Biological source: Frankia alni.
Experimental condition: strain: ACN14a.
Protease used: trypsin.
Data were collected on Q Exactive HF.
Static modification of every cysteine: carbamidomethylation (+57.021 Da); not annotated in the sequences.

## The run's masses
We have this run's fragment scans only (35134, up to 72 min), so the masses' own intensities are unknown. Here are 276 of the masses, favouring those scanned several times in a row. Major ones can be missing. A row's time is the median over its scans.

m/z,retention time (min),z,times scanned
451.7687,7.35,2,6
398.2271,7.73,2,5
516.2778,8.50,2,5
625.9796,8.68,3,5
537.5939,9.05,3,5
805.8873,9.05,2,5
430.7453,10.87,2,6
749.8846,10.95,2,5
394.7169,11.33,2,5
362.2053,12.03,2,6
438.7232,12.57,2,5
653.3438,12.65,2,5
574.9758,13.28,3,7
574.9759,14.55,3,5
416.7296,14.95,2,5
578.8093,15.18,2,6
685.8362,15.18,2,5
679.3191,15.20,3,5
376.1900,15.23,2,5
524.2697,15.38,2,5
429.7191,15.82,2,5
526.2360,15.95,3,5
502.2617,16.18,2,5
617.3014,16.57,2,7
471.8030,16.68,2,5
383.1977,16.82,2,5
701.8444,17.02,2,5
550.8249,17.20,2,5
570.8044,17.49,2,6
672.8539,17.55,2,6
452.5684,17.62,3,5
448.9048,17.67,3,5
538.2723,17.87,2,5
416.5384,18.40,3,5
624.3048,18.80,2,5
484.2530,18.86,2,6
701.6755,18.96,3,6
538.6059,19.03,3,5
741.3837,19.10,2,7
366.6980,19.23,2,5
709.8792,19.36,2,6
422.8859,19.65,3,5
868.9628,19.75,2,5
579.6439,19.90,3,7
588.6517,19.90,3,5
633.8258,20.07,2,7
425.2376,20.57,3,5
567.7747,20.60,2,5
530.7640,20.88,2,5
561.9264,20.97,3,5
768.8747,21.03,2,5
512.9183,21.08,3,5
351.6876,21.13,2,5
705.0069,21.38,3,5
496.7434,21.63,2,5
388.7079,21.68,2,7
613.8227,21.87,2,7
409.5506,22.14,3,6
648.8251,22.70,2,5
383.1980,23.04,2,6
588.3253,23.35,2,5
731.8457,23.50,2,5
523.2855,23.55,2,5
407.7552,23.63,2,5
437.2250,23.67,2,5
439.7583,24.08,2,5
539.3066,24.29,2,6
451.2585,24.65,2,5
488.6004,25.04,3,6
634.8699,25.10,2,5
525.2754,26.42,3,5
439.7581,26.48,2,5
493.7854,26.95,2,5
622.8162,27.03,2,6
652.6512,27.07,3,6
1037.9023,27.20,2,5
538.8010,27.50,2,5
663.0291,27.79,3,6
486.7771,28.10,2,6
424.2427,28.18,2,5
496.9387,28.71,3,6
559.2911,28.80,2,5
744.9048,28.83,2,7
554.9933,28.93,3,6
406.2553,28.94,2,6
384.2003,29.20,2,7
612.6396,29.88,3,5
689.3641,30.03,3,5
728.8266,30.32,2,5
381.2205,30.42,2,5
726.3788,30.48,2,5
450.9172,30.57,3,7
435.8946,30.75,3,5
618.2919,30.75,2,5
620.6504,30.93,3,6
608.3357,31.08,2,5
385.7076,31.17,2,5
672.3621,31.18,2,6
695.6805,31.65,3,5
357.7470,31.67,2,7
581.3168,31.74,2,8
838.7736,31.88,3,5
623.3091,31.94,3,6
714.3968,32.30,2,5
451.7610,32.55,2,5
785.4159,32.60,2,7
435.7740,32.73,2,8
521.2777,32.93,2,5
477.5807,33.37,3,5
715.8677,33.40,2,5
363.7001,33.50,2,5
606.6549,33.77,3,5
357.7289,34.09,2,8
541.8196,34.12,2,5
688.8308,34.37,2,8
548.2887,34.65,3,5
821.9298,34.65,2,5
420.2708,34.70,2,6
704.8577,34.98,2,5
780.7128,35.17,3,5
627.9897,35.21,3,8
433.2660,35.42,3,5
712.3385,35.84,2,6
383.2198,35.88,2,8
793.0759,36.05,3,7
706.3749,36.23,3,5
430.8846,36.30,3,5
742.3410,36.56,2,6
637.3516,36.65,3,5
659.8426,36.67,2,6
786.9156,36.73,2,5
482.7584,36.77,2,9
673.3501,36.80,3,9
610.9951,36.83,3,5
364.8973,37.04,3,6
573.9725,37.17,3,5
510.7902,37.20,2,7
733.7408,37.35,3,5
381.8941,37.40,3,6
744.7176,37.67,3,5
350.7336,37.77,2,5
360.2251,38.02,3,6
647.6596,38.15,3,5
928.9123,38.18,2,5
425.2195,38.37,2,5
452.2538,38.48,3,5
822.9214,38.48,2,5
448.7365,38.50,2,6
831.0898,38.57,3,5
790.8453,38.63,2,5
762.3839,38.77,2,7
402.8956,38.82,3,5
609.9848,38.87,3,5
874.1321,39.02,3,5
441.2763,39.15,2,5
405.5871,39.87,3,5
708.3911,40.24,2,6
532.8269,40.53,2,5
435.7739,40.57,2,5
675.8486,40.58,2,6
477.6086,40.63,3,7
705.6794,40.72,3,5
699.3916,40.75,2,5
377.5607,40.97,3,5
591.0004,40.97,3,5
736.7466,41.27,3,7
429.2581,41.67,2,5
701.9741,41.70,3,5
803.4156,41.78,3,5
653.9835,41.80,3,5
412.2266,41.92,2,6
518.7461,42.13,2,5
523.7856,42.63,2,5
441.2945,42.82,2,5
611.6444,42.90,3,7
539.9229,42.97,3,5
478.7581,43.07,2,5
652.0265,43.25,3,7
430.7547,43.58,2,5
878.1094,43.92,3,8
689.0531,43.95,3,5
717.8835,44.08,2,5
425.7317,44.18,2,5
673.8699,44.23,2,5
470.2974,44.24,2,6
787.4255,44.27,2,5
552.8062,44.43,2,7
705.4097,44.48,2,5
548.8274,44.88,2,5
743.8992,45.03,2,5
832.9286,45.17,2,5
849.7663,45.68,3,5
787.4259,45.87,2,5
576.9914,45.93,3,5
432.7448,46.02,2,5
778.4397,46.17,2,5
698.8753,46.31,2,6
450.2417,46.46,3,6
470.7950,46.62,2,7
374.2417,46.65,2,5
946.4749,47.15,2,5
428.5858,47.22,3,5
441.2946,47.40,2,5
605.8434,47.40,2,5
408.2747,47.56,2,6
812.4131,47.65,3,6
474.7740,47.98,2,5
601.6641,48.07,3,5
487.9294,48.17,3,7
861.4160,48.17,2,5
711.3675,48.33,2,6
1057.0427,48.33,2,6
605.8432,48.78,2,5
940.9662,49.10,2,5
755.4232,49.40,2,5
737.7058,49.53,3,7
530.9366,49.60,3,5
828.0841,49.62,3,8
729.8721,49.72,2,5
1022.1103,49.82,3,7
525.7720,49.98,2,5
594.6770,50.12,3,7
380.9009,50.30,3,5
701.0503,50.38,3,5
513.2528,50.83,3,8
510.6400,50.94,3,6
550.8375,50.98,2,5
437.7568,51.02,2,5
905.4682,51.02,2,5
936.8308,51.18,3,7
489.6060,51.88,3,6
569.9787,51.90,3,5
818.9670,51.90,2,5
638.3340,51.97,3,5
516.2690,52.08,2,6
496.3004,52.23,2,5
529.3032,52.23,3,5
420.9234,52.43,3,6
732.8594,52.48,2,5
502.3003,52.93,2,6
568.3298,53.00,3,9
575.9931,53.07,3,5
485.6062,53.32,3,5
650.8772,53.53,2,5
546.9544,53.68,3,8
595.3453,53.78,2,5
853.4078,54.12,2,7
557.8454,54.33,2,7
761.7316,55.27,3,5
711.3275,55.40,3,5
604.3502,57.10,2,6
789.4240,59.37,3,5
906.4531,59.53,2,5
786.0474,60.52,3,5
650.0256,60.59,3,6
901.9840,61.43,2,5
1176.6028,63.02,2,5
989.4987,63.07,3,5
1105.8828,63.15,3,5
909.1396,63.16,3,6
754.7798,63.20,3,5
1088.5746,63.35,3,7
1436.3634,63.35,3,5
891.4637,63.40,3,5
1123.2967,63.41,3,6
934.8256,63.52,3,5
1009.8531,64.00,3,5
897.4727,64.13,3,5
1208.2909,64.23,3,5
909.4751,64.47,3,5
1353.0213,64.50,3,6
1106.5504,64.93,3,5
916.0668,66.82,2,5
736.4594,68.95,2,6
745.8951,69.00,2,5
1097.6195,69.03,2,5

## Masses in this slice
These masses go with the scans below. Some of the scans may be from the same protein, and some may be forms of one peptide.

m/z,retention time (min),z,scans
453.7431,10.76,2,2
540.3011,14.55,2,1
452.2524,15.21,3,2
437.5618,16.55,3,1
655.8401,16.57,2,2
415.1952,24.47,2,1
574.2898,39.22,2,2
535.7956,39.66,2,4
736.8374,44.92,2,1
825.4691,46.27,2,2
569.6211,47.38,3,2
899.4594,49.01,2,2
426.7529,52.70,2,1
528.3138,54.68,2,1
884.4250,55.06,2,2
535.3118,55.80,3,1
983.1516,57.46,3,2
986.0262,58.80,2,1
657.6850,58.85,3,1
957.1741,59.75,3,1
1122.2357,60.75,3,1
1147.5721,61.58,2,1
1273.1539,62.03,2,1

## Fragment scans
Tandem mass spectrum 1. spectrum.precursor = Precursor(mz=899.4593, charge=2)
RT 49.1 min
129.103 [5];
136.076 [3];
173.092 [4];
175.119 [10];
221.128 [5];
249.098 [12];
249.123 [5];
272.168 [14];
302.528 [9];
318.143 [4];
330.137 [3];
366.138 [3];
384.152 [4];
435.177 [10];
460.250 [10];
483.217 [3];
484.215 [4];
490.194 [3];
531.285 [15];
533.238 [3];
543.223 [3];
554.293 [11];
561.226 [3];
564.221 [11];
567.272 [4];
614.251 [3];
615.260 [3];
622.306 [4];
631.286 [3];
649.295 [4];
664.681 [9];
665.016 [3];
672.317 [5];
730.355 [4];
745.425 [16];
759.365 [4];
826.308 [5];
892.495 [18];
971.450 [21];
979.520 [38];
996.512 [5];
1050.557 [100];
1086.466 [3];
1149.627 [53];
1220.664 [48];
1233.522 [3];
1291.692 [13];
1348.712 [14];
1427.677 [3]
Candidate: FTSNGAAVASFTIASTPR
Posterior probability: 0.99
Fragment annotation: 1050.557 y10; 1149.627 y11; 1220.664 y12; 979.520 y9; 892.495 y8; 745.425 y7; 531.285 y5; 272.168 y2; 1348.712 y14; 1291.692 y13; 460.250 y4; 175.119 y1; 249.123 b2; 221.128 a2; 318.143 b3-H2O; 730.355 b8-H2O; 649.295 b7; 561.226 b6-NH3; 490.194 b5-NH3; 631.286 b7-H2O

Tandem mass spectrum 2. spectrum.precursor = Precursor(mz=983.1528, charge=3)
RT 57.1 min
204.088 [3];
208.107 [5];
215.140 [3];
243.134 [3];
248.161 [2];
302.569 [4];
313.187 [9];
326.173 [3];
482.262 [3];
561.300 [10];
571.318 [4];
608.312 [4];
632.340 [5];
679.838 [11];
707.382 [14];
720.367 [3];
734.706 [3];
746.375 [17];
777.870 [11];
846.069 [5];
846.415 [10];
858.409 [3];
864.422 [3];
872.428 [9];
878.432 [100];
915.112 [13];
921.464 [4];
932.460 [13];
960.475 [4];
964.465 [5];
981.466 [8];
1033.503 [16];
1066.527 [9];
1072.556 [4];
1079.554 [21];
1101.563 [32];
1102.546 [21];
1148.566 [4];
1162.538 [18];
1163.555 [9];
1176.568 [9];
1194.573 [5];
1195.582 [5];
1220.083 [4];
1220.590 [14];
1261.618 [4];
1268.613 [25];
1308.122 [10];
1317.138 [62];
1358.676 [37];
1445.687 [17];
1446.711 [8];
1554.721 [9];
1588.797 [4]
Candidate: LAQPPSGYGIFVSRYDDGTVDVFTQGR via the M+2 peak
Posterior probability: 0.90
Fragment annotation: 878.432 y24^3; 1317.138 y24^2; 1268.613 y23^2; 1079.554 y10; 1220.590 y22^2+i; 707.382 y6; 1308.122 y24-H2O^2; 313.187 b3; 1176.568 y21^2; 1066.527 y19^2; 981.466 y17^2; 1195.582 y11+i; 1194.573 y11; 1220.083 y22^2; 921.464 y8; 608.312 y5; 858.409 y15^2

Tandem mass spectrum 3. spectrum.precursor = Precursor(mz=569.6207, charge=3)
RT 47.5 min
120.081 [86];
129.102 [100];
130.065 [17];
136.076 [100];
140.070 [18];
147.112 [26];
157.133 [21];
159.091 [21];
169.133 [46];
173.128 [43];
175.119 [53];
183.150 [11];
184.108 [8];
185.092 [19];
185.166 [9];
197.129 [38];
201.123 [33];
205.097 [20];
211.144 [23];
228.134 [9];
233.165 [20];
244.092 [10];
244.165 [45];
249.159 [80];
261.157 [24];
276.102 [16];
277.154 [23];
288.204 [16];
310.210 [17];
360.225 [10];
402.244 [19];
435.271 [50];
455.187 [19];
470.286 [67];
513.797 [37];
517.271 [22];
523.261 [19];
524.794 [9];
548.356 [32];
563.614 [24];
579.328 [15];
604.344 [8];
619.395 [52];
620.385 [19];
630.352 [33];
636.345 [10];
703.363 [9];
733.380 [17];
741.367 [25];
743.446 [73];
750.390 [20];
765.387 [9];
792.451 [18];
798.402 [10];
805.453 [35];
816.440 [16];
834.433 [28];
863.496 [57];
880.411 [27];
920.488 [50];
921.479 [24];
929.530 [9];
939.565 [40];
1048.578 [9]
Candidate: QTNEWKDGEALFLR
Posterior probability: 0.99
Fragment annotation: 120.081 F immonium; 175.119 y1; 619.395 y5; 435.271 y3; 920.488 y8; 805.453 y7; 548.356 y4; 563.614 p-H2O^3; 159.091 W immonium; 455.187 b4-H2O; 288.204 y2; 524.794 y9^2; 1048.578 y9

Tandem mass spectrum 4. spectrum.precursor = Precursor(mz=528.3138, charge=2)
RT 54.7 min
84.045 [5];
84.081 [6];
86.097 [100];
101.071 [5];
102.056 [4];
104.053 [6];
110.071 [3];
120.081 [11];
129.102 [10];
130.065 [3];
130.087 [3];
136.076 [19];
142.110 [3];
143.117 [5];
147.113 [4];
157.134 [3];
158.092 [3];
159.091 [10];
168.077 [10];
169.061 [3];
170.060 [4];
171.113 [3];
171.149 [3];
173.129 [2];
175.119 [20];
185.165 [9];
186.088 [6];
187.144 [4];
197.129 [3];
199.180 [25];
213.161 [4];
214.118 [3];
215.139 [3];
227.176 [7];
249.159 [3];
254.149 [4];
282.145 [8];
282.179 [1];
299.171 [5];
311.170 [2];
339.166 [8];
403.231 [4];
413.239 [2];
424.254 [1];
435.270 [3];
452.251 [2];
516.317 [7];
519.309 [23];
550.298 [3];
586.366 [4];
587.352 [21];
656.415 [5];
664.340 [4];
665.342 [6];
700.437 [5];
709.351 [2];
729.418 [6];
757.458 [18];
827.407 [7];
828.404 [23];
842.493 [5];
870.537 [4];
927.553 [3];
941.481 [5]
Candidate: QGIGLALLDR
Posterior probability: 0.99
Fragment annotation: 86.097 L/I immonium; 519.309 p-H2O^2; 587.352 y5; 175.119 y1; 757.458 y7; 168.077 b2-H2O; 282.145 b3-NH3; 339.166 b4-NH3; 516.317 y4; 186.088 b2; 143.117 int. GI-CO; 700.437 y6; 84.045 Q-NH3 immonium; 101.071 a1; 299.171 b3; 403.231 y3; 870.537 y8; 158.092 a2; 927.553 y9; 171.113 int. GI; 169.061 b2-NH3; 413.239 int. ALLD; 452.251 b5-NH3
Apparently also in the isolation window: LLYNDFLR [z=2] - 227.176 b2; 435.270 y3; 550.298 y4; 664.340 y5; 827.407 y6

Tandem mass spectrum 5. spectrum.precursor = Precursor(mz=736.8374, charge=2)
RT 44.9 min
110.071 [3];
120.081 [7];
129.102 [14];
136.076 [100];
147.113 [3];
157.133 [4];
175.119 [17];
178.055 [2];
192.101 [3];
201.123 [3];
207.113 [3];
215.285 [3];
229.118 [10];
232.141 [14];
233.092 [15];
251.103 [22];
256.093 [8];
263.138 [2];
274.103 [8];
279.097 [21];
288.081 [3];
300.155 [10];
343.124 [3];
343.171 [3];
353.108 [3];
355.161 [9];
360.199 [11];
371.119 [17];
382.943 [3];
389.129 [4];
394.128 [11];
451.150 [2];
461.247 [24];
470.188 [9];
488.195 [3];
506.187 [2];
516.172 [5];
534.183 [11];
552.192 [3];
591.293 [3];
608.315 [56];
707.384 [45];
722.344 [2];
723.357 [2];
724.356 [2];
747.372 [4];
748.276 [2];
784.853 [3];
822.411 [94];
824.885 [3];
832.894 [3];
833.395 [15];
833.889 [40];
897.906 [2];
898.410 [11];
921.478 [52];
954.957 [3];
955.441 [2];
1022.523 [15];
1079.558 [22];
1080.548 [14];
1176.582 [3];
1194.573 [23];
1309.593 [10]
Candidate: YDDGTVDVFTQGR
Posterior probability: 0.99
Fragment annotation: 136.076 Y immonium; 822.411 y7; 608.315 y5; 921.478 y8; 707.384 y6; 461.247 y4; 1194.573 y11; 251.103 a2; 279.097 b2; 175.119 y1; 1022.523 y9; 232.141 y2; 394.128 b3; 534.183 b5-H2O; 360.199 y3; 1309.593 y12; 256.093 int. DGT-H2O; 274.103 int. DGT; 120.081 F immonium; 389.129 int. DDGT; 552.192 b5; 201.123 int. TV; 591.293 y5-NH3; 288.081 int. DDG; 343.171 y3-NH3; 748.276 b7-H2O; 451.150 b4

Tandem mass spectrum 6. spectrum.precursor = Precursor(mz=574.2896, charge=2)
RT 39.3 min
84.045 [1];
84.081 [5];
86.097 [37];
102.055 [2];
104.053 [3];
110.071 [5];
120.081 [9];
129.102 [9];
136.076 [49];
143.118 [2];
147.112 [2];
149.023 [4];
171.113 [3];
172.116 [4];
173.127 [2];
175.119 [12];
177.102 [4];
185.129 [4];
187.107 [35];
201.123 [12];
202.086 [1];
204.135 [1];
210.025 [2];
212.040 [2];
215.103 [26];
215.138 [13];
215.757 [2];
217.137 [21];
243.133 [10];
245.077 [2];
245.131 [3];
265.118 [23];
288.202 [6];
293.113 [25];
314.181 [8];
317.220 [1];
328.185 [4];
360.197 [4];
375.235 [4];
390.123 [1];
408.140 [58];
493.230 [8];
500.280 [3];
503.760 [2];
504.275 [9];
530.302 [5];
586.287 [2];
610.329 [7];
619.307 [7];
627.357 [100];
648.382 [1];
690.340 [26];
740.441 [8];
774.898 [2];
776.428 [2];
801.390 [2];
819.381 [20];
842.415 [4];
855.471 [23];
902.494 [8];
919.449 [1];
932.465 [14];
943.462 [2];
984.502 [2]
Candidate: unknown

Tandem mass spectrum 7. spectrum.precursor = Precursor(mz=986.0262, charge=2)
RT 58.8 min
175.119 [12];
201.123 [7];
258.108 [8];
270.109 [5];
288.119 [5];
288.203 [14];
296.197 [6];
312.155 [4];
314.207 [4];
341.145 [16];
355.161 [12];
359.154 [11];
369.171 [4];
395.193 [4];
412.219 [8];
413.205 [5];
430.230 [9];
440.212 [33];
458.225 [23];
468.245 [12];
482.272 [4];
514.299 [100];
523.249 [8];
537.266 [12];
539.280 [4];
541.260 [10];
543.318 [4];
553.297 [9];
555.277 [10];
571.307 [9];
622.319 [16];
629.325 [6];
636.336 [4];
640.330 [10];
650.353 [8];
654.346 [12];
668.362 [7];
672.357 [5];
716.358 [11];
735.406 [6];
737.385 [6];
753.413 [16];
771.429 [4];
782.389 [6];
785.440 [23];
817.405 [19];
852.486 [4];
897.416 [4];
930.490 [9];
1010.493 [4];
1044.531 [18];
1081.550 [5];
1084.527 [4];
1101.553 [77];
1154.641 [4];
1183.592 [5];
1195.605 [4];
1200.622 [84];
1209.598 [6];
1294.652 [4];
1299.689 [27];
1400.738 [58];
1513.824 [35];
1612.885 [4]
Candidate: AGETVITVVGNLTSDPELR
Posterior probability: 0.99
Fragment annotation: 514.299 y4; 1200.622 y11; 1101.553 y10; 1400.738 y13; 1513.824 y14; 440.212 b5-H2O; 1299.689 y12; 458.225 b5; 817.405 y7; 1044.531 y9; 753.413 b8-H2O; 341.145 b4-H2O; 288.203 y2; 654.346 b7-H2O; 175.119 y1; 716.358 y6; 359.154 b4; 430.230 a5; 571.307 b6; 553.297 b6-H2O; 930.490 y8; 258.108 b3; 650.353 y12^2; 201.123 int. TV; 629.325 y5; 296.197 int. TVI-H2O; 672.357 b7; 1183.592 y11-NH3; 270.109 int. GET-H2O; 288.119 int. GET; 1084.527 y10-NH3; 1154.641 b12; 771.429 b8; 1612.885 y15; 852.486 b9-H2O; 314.207 int. TVI; 543.318 a6

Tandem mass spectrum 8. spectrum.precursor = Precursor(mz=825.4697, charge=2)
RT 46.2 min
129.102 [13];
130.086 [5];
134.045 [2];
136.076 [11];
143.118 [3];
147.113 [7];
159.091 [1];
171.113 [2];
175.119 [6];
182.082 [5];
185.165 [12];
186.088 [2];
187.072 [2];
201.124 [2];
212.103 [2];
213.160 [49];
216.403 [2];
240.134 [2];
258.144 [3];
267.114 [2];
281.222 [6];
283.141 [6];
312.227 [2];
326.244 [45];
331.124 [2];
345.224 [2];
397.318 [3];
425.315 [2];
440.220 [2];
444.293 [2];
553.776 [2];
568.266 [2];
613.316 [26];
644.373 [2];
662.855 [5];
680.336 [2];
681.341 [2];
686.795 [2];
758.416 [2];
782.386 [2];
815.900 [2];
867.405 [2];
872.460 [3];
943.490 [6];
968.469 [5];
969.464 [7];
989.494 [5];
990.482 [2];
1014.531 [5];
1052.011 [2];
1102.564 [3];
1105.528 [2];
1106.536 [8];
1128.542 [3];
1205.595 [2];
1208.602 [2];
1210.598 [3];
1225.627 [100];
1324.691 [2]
Candidate: VLLVPNAANNAEVVAR
Posterior probability: 0.99
Fragment annotation: 1225.627 y12; 213.160 b2; 326.244 b3; 613.316 y12^2; 185.165 a2; 283.141 int. PNA; 175.119 y1; 943.490 y9; 1014.531 y10; 662.855 y13^2; 143.118 int. VA-CO; 397.318 a4; 872.460 y8; 1208.602 y12-NH3; 1324.691 y13; 171.113 int. VA; 425.315 b4; 758.416 y7; 212.103 int. PN; 186.088 int. NA; 444.293 y4; 644.373 y6; 345.224 y3

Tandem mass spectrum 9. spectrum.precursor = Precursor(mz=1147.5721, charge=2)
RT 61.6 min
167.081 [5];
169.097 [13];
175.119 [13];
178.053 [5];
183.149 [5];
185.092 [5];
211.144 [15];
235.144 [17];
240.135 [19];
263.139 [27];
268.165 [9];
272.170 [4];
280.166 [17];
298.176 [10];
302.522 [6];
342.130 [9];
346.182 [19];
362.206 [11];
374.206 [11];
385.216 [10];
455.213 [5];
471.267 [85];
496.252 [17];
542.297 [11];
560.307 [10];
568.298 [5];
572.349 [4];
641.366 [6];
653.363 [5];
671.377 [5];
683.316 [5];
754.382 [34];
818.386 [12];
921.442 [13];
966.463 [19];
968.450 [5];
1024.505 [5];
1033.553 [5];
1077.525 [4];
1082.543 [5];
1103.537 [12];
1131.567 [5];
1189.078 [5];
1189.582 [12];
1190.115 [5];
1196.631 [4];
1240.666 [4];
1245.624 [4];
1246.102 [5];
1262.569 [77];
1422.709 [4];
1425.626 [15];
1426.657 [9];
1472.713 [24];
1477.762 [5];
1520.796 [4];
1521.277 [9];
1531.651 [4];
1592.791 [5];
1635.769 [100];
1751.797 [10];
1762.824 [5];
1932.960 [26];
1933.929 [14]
Candidate: YVVPSLPLYPEDLAEFDGNR
Posterior probability: 0.90
Fragment annotation: 1635.769 y14; 1262.569 y11; 263.139 b2; 346.182 y3; 280.166 int. PSL-H2O; 235.144 a2; 1425.626 y12; 921.442 y8; 175.119 y1; 818.386 y14^2; 374.206 int. PLY; 362.206 b3; 298.176 int. PSL; 342.130 int. PED; 641.366 b6-H2O; 671.377 int. PSLPLY; 455.213 int. PEDL; 1240.666 b11-H2O

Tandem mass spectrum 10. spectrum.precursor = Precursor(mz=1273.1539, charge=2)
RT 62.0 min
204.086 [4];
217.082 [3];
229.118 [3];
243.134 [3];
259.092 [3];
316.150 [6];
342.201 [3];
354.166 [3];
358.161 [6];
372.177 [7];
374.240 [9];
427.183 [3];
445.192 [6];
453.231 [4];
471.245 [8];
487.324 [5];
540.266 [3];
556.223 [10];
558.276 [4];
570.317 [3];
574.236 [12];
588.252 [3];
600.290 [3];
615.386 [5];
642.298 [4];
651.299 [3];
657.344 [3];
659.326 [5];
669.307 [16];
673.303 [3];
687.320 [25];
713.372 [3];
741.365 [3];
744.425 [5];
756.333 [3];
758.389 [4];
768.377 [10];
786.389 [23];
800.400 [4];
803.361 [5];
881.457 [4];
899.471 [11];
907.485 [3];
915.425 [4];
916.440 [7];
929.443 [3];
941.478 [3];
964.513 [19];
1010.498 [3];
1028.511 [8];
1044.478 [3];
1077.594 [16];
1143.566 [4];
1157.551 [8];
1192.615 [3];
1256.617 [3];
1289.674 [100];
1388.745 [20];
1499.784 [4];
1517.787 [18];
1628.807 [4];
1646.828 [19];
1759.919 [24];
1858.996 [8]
Candidate: SEVEELVLEEVPDIGYEQIGGLK
Posterior probability: 0.99
Fragment annotation: 1289.674 y12; 687.320 b6; 1759.919 y16; 786.389 b7; 1388.745 y13; 1646.828 y15; 964.513 y9; 1517.787 y14; 669.307 b6-H2O; 1077.594 y10; 574.236 b5; 899.471 b8; 556.223 b5-H2O; 768.377 b7-H2O; 374.240 y4; 471.245 int. VEEL; 1028.511 b9; 1858.996 y17; 1157.551 b10; 372.177 int. EEL; 358.161 int. EVE; 445.192 b4; 316.150 b3; 487.324 y5; 659.326 a6; 615.386 y6; 744.425 y7; 1628.807 y15-H2O; 1499.784 y14-H2O; 881.457 b8-H2O; 758.389 a7; 342.201 int. ELV; 217.082 b2; 1192.615 y11; 907.485 y8; 259.092 int. EE; 229.118 int. EV; 1010.498 b9-H2O; 243.134 int. EL; 1256.617 b11; 427.183 b4-H2O; 354.166 int. EEL-H2O

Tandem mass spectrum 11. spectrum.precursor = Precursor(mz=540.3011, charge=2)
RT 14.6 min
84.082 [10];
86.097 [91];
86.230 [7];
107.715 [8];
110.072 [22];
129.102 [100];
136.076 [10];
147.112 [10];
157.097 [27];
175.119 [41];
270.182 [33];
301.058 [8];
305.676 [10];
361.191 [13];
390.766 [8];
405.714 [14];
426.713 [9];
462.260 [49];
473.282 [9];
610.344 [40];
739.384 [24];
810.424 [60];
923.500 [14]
Candidate: GVLAEHQAVR
Posterior probability: 0.99
Fragment annotation: 129.102 a2; 86.097 L/I immonium; 810.424 y7; 462.260 y8^2; 175.119 y1; 610.344 y5; 270.182 b3; 157.097 b2; 739.384 y6; 110.072 H immonium; 405.714 y7^2; 923.500 y8; 361.191 y6-H2O^2; 305.676 y5^2; 473.282 y4

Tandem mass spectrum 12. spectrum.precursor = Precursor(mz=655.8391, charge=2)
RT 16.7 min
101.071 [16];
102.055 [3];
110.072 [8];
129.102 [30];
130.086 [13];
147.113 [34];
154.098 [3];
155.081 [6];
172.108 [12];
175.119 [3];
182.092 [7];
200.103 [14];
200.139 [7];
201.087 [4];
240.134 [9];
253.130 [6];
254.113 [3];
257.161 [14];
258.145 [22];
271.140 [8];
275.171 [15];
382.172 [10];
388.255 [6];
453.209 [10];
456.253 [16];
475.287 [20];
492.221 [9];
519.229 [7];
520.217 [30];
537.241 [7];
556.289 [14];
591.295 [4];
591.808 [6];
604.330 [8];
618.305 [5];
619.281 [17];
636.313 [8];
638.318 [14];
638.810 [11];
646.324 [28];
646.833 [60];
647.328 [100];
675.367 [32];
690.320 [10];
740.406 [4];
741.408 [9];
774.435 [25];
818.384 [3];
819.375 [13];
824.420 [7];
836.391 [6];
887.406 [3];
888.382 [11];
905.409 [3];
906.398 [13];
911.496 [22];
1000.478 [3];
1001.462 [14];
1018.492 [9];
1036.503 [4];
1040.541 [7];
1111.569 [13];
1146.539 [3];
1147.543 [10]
Candidate: QAAEHVAESLQK
Posterior probability: 0.99
Fragment annotation: 647.328 p-NH3^2; 646.833 p-H2O^2; 147.113 y1; 675.367 y6; 520.217 b5-NH3; 129.102 y1-H2O; 774.435 y7; 258.145 y2-NH3; 911.496 y8; 475.287 y4; 619.281 b6-NH3; 456.253 y8^2; 101.071 a1; 275.171 y2; 257.161 y2-H2O; 556.289 y10^2; 200.103 b2; 130.086 y1-NH3; 1111.569 y10; 906.398 b9-NH3; 172.108 a2; 690.320 b7-NH3; 382.172 b4-H2O; 453.209 b9-H2O^2; 1147.543 b11-NH3; 1018.492 b10-H2O; 110.072 H immonium; 271.140 b3; 636.313 b6; 604.330 y5; 537.241 b5; 519.229 b5-H2O; 182.092 b2-H2O; 1040.541 y9; 388.255 y3; 591.808 y11^2; 836.391 b8; 253.130 b3-H2O; 618.305 b6-H2O; 1036.503 b10; 201.087 int. AE; 102.055 E immonium; 905.409 b9-H2O; 254.113 b3-NH3; 818.384 b8-H2O

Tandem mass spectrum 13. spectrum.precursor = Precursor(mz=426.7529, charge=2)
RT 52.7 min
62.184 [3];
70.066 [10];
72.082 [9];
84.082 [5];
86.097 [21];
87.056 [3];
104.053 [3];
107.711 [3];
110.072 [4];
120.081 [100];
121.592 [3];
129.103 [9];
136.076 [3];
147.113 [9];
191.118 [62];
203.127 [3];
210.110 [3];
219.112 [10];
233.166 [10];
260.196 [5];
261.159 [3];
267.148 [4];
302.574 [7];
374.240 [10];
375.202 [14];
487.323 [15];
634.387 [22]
Candidate: AFFLNIK
Posterior probability: 0.99
Fragment annotation: 120.081 F immonium; 191.118 a2; 634.387 y5; 86.097 L/I immonium; 487.323 y4; 375.202 int. FLN; 374.240 y3; 219.112 b2; 233.166 int. FL-CO; 147.113 y1; 129.103 y1-H2O; 84.082 K-NH3 immonium; 260.196 y2; 87.056 N immonium; 261.159 int. FL

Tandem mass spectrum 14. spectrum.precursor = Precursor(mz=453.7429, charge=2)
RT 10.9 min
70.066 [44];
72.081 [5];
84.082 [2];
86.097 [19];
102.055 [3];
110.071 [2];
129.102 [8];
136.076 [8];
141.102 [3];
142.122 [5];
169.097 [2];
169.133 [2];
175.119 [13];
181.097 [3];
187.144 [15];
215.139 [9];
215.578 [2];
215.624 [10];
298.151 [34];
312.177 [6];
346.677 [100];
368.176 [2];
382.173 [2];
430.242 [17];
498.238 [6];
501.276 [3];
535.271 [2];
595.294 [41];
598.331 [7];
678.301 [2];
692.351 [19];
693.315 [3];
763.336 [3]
Candidate: LTPPGEHR
Posterior probability: 0.95
Fragment annotation: 346.677 y6^2; 70.066 P immonium; 595.294 y5; 298.151 y5^2; 692.351 y6; 86.097 L/I immonium; 187.144 a2; 175.119 y1; 215.139 b2; 312.177 y2; 498.238 y4; 102.055 E immonium; 110.071 H immonium

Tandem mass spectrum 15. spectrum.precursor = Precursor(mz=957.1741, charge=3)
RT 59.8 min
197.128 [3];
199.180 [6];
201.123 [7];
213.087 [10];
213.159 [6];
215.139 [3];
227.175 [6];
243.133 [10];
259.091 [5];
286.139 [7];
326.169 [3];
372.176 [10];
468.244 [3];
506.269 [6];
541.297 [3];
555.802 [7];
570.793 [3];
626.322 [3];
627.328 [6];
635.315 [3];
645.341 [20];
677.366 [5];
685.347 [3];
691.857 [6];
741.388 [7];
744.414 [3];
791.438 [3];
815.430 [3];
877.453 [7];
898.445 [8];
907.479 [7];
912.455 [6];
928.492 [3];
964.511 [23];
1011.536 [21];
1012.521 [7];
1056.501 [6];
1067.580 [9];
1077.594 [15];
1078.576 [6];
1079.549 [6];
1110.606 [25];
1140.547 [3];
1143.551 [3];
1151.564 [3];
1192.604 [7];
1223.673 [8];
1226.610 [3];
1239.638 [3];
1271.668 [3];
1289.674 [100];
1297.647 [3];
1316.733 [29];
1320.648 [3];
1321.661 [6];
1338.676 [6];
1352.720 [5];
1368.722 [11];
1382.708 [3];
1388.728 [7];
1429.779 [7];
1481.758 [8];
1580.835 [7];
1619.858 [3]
Compared with scan 10, the neutral mass is about 324.21 Da heavier. Recurring here: scan 10's y7, y8, y9, y10, y11, y12 and y13. Moved by the same mass: that scan's b2 to 541.297 (b5 here), b5 to 898.445 (b8 here), b6 to 1011.536 (b9 here), b7 to 1110.606 (b10 here), b8 to 1223.673 (b11 here).
Candidate: VPKSEVEELVLEEVPDIGYEQIGGLK
Posterior probability: 0.99
Fragment annotation: 1289.674 y12; 1110.606 b10; 964.511 y9; 1011.536 b9; 645.341 y12^2; 1077.594 y10; 213.087 int. PD; 243.133 int. EL; 372.176 int. EEL; 1481.758 b13; 1223.673 b11; 898.445 b8; 1388.728 y13; 1192.604 y11; 741.388 b13^2; 286.139 int. DIG; 907.479 y8; 1580.835 b14; 555.802 b10^2; 213.159 int. LV; 506.269 b9^2; 1352.720 b12; 259.091 int. EE; 541.297 b5; 1239.638 b22-H2O^2; 1271.668 y12-H2O; 744.414 y7; 326.169 int. EVP; 197.128 b2; 215.139 int. EL-CO

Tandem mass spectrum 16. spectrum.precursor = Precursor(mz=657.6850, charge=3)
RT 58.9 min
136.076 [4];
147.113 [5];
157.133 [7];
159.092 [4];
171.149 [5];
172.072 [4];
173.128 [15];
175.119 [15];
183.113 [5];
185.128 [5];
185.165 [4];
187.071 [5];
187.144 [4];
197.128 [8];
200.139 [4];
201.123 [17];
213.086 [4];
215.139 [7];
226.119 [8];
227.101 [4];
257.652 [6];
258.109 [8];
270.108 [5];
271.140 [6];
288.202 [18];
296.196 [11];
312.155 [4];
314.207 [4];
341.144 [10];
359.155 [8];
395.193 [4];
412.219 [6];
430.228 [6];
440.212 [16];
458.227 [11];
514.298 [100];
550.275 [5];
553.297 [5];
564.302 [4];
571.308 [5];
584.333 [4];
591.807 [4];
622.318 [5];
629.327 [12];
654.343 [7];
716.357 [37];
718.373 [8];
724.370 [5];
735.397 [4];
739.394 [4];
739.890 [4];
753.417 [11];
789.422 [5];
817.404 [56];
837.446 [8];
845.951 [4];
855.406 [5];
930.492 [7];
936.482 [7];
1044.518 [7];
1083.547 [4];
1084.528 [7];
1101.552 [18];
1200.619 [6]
The same neutral mass as scan 7, at another charge and at about the same time. The peaks in common include scan 7's y2, y4, y5, y6, y7, y8, y10 and y11.
Candidate: AGETVITVVGNLTSDPELR
Posterior probability: 0.99
Fragment annotation: 514.298 y4; 817.404 y7; 716.357 y6; 288.202 y2; 1101.552 y10; 201.123 int. TV; 440.212 b5-H2O; 173.128 int. TV-CO; 175.119 y1; 629.327 y5; 296.196 int. TVI-H2O; 753.417 b8-H2O; 458.227 b5; 341.144 b4-H2O; 197.128 int. IT-H2O; 258.109 b3; 359.155 b4; 215.139 int. IT; 930.492 y8; 1084.528 y10-NH3; 654.343 b7-H2O; 271.140 int. VGN; 1200.619 y11; 257.652 y4^2; 430.228 a5; 183.113 int. TV-H2O; 571.308 b6; 553.297 b6-H2O; 187.071 int. GE; 172.072 int. GN; 1083.547 y10-H2O; 314.207 int. TVI; 591.807 y11-H2O^2; 213.086 int. DP; 187.144 int. IT-CO; 227.101 int. PE

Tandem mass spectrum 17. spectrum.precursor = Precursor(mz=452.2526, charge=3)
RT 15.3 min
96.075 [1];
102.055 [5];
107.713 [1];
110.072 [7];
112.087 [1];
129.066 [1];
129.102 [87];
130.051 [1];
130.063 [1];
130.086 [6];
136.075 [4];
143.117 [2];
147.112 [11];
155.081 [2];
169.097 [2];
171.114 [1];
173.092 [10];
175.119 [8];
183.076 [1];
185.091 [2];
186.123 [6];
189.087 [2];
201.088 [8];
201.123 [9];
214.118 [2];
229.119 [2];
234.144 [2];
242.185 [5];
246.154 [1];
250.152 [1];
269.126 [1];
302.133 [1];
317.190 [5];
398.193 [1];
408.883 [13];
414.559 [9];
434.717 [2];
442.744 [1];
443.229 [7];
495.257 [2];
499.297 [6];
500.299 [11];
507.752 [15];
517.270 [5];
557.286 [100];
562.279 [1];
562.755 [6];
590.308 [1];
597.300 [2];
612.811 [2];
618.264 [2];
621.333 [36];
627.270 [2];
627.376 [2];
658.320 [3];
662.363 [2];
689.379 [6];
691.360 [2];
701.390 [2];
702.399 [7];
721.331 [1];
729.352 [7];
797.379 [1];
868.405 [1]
Candidate: IKVERPDAEAAR
Posterior probability: 0.99
Fragment annotation: 557.286 y10^2; 621.333 y11^2; 507.752 y9^2; 173.092 int. AE-CO; 414.559 y11^3; 201.123 int. VE-CO; 175.119 y1; 201.088 int. AE; 729.352 y7; 443.229 y8^2; 517.270 y5; 317.190 y3; 102.055 E immonium; 242.185 b2; 229.119 int. VE; 434.717 y8-NH3^2; 612.811 y11-NH3^2; 183.076 int. AE-H2O; 246.154 y2; 112.087 R-NH3 immonium

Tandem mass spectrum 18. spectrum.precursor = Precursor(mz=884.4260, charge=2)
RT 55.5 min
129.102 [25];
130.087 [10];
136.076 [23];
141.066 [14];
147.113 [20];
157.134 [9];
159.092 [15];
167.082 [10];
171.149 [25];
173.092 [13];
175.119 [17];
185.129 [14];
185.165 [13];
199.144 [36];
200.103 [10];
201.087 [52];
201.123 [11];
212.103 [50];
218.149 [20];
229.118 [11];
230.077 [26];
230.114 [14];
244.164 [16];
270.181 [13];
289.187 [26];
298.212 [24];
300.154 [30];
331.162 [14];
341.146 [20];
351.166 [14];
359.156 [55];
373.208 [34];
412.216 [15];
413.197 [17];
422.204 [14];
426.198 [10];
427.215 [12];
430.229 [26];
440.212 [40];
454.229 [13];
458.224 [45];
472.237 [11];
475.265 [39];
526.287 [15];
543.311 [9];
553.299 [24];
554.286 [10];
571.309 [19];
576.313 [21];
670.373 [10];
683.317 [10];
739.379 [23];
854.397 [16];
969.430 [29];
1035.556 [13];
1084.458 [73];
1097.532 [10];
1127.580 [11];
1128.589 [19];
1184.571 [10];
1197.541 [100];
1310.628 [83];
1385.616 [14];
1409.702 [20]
Candidate: GTAEVILDDDYTWAAK
Posterior probability: 0.99
Fragment annotation: 1197.541 y10; 1310.628 y11; 1084.458 y9; 359.156 b4; 201.087 int. AE; 212.103 b3-H2O; 458.224 b5; 440.212 b5-H2O; 475.265 y4; 300.154 int. AEV; 969.430 y8; 289.187 y3; 430.229 a5; 129.102 y1-H2O; 553.299 b6-H2O; 739.379 y6; 136.076 Y immonium; 576.313 y5; 218.149 y2; 1409.702 y12; 147.113 y1; 341.146 b4-H2O; 571.309 b6; 854.397 y7; 159.092 W immonium; 230.114 b3; 331.162 a4; 141.066 b2-H2O; 173.092 int. TA; 201.123 y2-NH3; 229.118 int. EV; 130.087 y1-NH3; 543.311 a6

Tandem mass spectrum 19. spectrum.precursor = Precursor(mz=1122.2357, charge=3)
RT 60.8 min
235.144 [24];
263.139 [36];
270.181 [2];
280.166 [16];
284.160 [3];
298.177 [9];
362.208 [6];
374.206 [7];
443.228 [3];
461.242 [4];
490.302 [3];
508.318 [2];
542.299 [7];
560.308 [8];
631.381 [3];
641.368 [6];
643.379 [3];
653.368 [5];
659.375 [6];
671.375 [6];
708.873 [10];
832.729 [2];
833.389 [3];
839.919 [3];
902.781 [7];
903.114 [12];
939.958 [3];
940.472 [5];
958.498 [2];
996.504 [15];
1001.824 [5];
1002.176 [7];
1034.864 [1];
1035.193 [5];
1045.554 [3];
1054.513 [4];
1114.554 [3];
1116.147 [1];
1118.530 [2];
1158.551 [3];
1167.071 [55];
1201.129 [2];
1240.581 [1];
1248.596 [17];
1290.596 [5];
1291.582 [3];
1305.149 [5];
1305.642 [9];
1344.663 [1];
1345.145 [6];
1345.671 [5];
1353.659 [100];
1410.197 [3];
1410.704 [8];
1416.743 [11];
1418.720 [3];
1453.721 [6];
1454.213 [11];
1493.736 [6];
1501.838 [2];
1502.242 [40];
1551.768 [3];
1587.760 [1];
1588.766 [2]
Compared with scan 9, the neutral mass is about 1070.56 Da heavier. Recurring here: scan 9's b2 and b3. Moved by the same mass, divided by the ion's charge: scan 9's y3 to 1416.743 (y13 here), y14^2 to 1353.659 (y24^2 here).
Candidate: YVVPSLPLYPEDLAEFDGNREATVAAMIQR
Posterior probability: 0.90
Fragment annotation: 1353.659 y24^2; 1167.071 y21^2; 1502.242 y27^2; 263.139 b2; 235.144 a2; 1248.596 y22^2; 280.166 int. PSL-H2O; 996.504 y18^2; 1454.213 y26^2+i; 1416.743 y13; 708.873 y13^2; 298.177 int. PSL; 1305.642 y23^2+i; 1410.704 y25^2+i; 374.206 int. PLY; 362.208 b3; 641.368 b6-H2O; 1493.736 y27-NH3^2; 1345.145 y24-NH3^2; 659.375 b6; 671.375 int. PSLPLY; 1453.721 y26^2; 1305.149 y23^2; 461.242 int. LAEF; 839.919 y15^2; 1410.197 y25^2; 1551.768 y28^2; 1158.551 y21-NH3^2; 939.958 y17^2; 284.160 int. VPS; 631.381 a6; 1118.530 y20^2; 1034.864 y28^3; 1344.663 y24-H2O^2

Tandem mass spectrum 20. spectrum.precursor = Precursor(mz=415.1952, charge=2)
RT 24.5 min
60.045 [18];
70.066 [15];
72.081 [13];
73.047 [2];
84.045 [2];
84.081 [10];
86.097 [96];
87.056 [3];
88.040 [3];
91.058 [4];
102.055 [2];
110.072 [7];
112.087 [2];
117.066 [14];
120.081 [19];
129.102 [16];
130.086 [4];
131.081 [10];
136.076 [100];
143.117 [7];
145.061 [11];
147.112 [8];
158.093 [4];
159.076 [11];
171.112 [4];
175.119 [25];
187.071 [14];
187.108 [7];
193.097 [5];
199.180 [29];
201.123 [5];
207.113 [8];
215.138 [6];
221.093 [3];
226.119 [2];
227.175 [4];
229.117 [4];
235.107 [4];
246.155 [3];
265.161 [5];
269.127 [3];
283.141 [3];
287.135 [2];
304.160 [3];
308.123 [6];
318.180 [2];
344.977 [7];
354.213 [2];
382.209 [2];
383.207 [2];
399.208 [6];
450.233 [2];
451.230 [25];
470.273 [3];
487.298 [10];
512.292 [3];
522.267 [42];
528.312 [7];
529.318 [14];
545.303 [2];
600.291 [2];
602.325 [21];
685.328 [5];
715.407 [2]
Candidate: SGYAFER
Posterior probability: 0.95
Fragment annotation: 136.076 Y immonium; 522.267 y4; 451.230 y3; 175.119 y1; 120.081 F immonium; 60.045 a1; 117.066 a2; 145.061 b2; 207.113 int. YA-CO; 308.123 b3; 685.328 y5; 193.097 int. GY-CO; 158.093 y1-NH3; 235.107 int. YA; 221.093 int. GY; 304.160 y2; 287.135 y2-NH3; 84.045 E-H2O immonium; 112.087 R-NH3 immonium; 102.055 E immonium

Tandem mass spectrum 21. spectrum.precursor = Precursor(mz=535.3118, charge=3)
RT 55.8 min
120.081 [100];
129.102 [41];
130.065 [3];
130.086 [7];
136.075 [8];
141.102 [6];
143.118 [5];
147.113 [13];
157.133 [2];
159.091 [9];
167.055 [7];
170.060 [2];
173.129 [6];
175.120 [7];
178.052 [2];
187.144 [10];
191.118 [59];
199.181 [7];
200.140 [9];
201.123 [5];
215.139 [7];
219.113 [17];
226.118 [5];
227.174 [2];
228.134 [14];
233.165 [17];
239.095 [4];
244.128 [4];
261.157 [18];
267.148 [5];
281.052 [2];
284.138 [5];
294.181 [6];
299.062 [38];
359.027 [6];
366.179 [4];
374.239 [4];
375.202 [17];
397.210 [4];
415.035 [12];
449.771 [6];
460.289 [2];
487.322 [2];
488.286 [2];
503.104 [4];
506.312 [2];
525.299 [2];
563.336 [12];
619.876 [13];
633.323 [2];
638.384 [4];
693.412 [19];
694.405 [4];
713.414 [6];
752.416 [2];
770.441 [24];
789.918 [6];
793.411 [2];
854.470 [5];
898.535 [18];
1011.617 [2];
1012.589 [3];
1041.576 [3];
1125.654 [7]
Compared with scan 13, this peptide measures about 751.42 Da heavier. The peaks in common include scan 13's b2 and y1. Shifted by that mass: that scan's y2 to 1011.617 (y9 here), y3 to 1125.654 (y10 here).
Candidate: AFFLNIKGPELLNK
Posterior probability: 0.99
Fragment annotation: 120.081 F immonium; 191.118 a2; 129.102 y1-H2O; 770.441 y7; 693.412 y12^2; 261.157 y2; 898.535 y8; 375.202 int. FLN; 219.113 b2; 228.134 int. LN; 147.113 y1; 619.876 y11^2; 563.336 y10^2; 200.140 int. LN-CO; 199.181 int. LL-CO; 1125.654 y10; 130.086 y1-NH3; 449.771 y8^2; 713.414 y6; 374.239 y3; 244.128 y2-NH3; 397.210 int. GPEL; 366.179 b3; 227.174 int. LL; 487.322 y4; 506.312 y9^2; 1011.617 y9; 488.286 int. FLNI

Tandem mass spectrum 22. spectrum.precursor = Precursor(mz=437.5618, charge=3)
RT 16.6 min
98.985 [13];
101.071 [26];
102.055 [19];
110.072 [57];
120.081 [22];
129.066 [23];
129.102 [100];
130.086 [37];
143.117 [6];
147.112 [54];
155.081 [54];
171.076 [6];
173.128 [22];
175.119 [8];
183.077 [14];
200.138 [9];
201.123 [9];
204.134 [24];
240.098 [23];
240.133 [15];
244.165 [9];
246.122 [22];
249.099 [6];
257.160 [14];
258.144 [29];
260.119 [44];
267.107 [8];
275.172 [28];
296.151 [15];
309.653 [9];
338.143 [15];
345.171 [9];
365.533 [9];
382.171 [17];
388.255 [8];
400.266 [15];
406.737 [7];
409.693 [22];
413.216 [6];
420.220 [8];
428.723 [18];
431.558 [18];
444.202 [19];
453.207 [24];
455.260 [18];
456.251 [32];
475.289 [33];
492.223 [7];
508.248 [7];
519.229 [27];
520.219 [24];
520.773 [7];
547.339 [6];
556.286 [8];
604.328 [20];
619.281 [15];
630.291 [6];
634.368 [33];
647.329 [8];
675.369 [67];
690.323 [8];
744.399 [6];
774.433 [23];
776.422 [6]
The same neutral mass as scan 12, at another charge and at about the same time. Shared peaks include that scan's y2, y3, y4, y5, y6, y7, y8^2 and y10^2.
Candidate: QAAEHVAESLQK
Posterior probability: 0.99
Fragment annotation: 129.102 y1-H2O; 675.369 y6; 110.072 H immonium; 147.112 y1; 260.119 b5-H2O^2; 130.086 y1-NH3; 475.289 y4; 456.251 y8^2; 258.144 y2-NH3; 275.172 y2; 519.229 b5-H2O; 101.071 a1; 520.219 b5-NH3; 453.207 b9-H2O^2; 774.433 y7; 409.693 b8-H2O^2; 173.128 int. SL-CO; 604.328 y5; 102.055 E immonium; 431.558 p-H2O^3; 382.171 b4-H2O; 338.143 int. AEH; 619.281 b6-NH3; 257.160 y2-H2O; 183.077 b2-NH3; 201.123 int. SL; 309.653 b6-H2O^2; 345.171 b7-H2O^2; 267.107 int. EH; 690.323 b7-NH3; 556.286 y10^2; 388.255 y3; 520.773 y9^2; 249.099 int. EH-H2O

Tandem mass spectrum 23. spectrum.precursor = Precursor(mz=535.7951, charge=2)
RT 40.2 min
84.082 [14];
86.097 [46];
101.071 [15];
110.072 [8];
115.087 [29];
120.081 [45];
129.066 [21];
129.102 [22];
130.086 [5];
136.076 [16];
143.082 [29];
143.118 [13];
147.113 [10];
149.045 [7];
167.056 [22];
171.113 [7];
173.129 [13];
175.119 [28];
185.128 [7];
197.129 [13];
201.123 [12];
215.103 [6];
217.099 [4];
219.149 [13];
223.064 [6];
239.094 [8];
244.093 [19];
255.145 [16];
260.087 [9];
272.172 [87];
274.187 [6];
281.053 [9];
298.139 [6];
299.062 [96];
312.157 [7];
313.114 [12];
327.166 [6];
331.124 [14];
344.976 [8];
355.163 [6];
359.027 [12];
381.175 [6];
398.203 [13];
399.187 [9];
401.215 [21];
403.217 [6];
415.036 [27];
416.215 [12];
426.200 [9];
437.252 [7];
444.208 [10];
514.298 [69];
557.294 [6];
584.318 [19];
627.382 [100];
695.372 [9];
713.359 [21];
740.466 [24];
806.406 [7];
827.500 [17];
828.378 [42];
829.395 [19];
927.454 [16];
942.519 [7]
Candidate: AGDSLLIEPR
Posterior probability: 0.99
Fragment annotation: 627.382 y5; 272.172 y2; 514.298 y4; 86.097 L/I immonium; 175.119 y1; 740.466 y6; 129.066 b2; 401.215 y3; 244.093 b3; 827.500 y7; 255.145 y2-NH3; 101.071 a2; 331.124 b4; 173.129 int. SL-CO; 313.114 b4-H2O; 201.123 int. SL; 416.215 a5; 444.208 b5; 426.200 b5-H2O; 260.087 int. GDS; 942.519 y8; 557.294 b6
Apparently also in the isolation window: AAVDEFYVR [z=2] - 143.082 b2; 274.187 y2; 437.252 y3; 584.318 y4; 713.359 y5; 927.454 y7

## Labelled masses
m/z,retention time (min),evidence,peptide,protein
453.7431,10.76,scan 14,LTPPGEHR,Pyridoxamine 5'-phosphate oxidase N-terminal domain-containing protein (Q0RHX6)
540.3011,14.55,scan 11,GVLAEHQAVR,gcvT
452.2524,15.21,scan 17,IKVERPDAEAAR,arc
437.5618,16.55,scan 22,QAAEHVAESLQK,ssb
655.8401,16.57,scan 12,QAAEHVAESLQK,ssb
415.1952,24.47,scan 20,SGYAFER,arc
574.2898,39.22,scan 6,unlabelled,-
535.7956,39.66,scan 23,AGDSLLIEPR,arc
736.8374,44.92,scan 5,YDDGTVDVFTQGR,arc
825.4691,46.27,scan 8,VLLVPNAANNAEVVAR,gcvT
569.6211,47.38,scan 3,QTNEWKDGEALFLR,ssb
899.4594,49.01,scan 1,FTSNGAAVASFTIASTPR,ssb
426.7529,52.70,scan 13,AFFLNIK,arc
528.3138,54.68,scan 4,QGIGLALLDR,gcvT
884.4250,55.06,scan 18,GTAEVILDDDYTWAAK,Pyridoxamine 5'-phosphate oxidase N-terminal domain-containing protein (Q0RHX6)
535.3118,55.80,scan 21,AFFLNIKGPELLNK,arc
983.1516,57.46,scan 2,LAQPPSGYGIFVSRYDDGTVDVFTQGR via the M+2 peak,arc
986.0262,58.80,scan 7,AGETVITVVGNLTSDPELR,ssb
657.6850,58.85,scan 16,AGETVITVVGNLTSDPELR,ssb
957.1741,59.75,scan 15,VPKSEVEELVLEEVPDIGYEQIGGLK,arc
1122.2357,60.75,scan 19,YVVPSLPLYPEDLAEFDGNREATVAAMIQR,arc
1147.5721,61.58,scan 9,YVVPSLPLYPEDLAEFDGNR,arc
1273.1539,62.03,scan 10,SEVEELVLEEVPDIGYEQIGGLK,arc

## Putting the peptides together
- Scans 1, 3, 7, 12, 16 and 22: 4 peptides of Single-stranded DNA-binding protein (ssb, Q0RAR5). These scans cover residues 2-38, 43-56 and 62-73 of its 187 residues.
- Scans 2, 5, 9, 10, 13, 15, 17, 19, 20, 21 and 23: 11 peptides of Proteasome-associated ATPase (arc, Q0RLU1). These scans cover residues 104-130, 209-251, 318-331, 426-437 and 443-472 of its 601 residues.
- Scans 4, 8 and 11: 3 peptides of Aminomethyltransferase (gcvT, Q0RFF6). These scans cover residues 36-45, 112-127 and 324-333 of its 365 residues.
- Scans 14 and 18: 2 peptides of Pyridoxamine 5'-phosphate oxidase N-terminal domain-containing protein (FRAAL4255, Q0RHX6). These scans cover residues 81-96 and 111-118 of its 132 residues.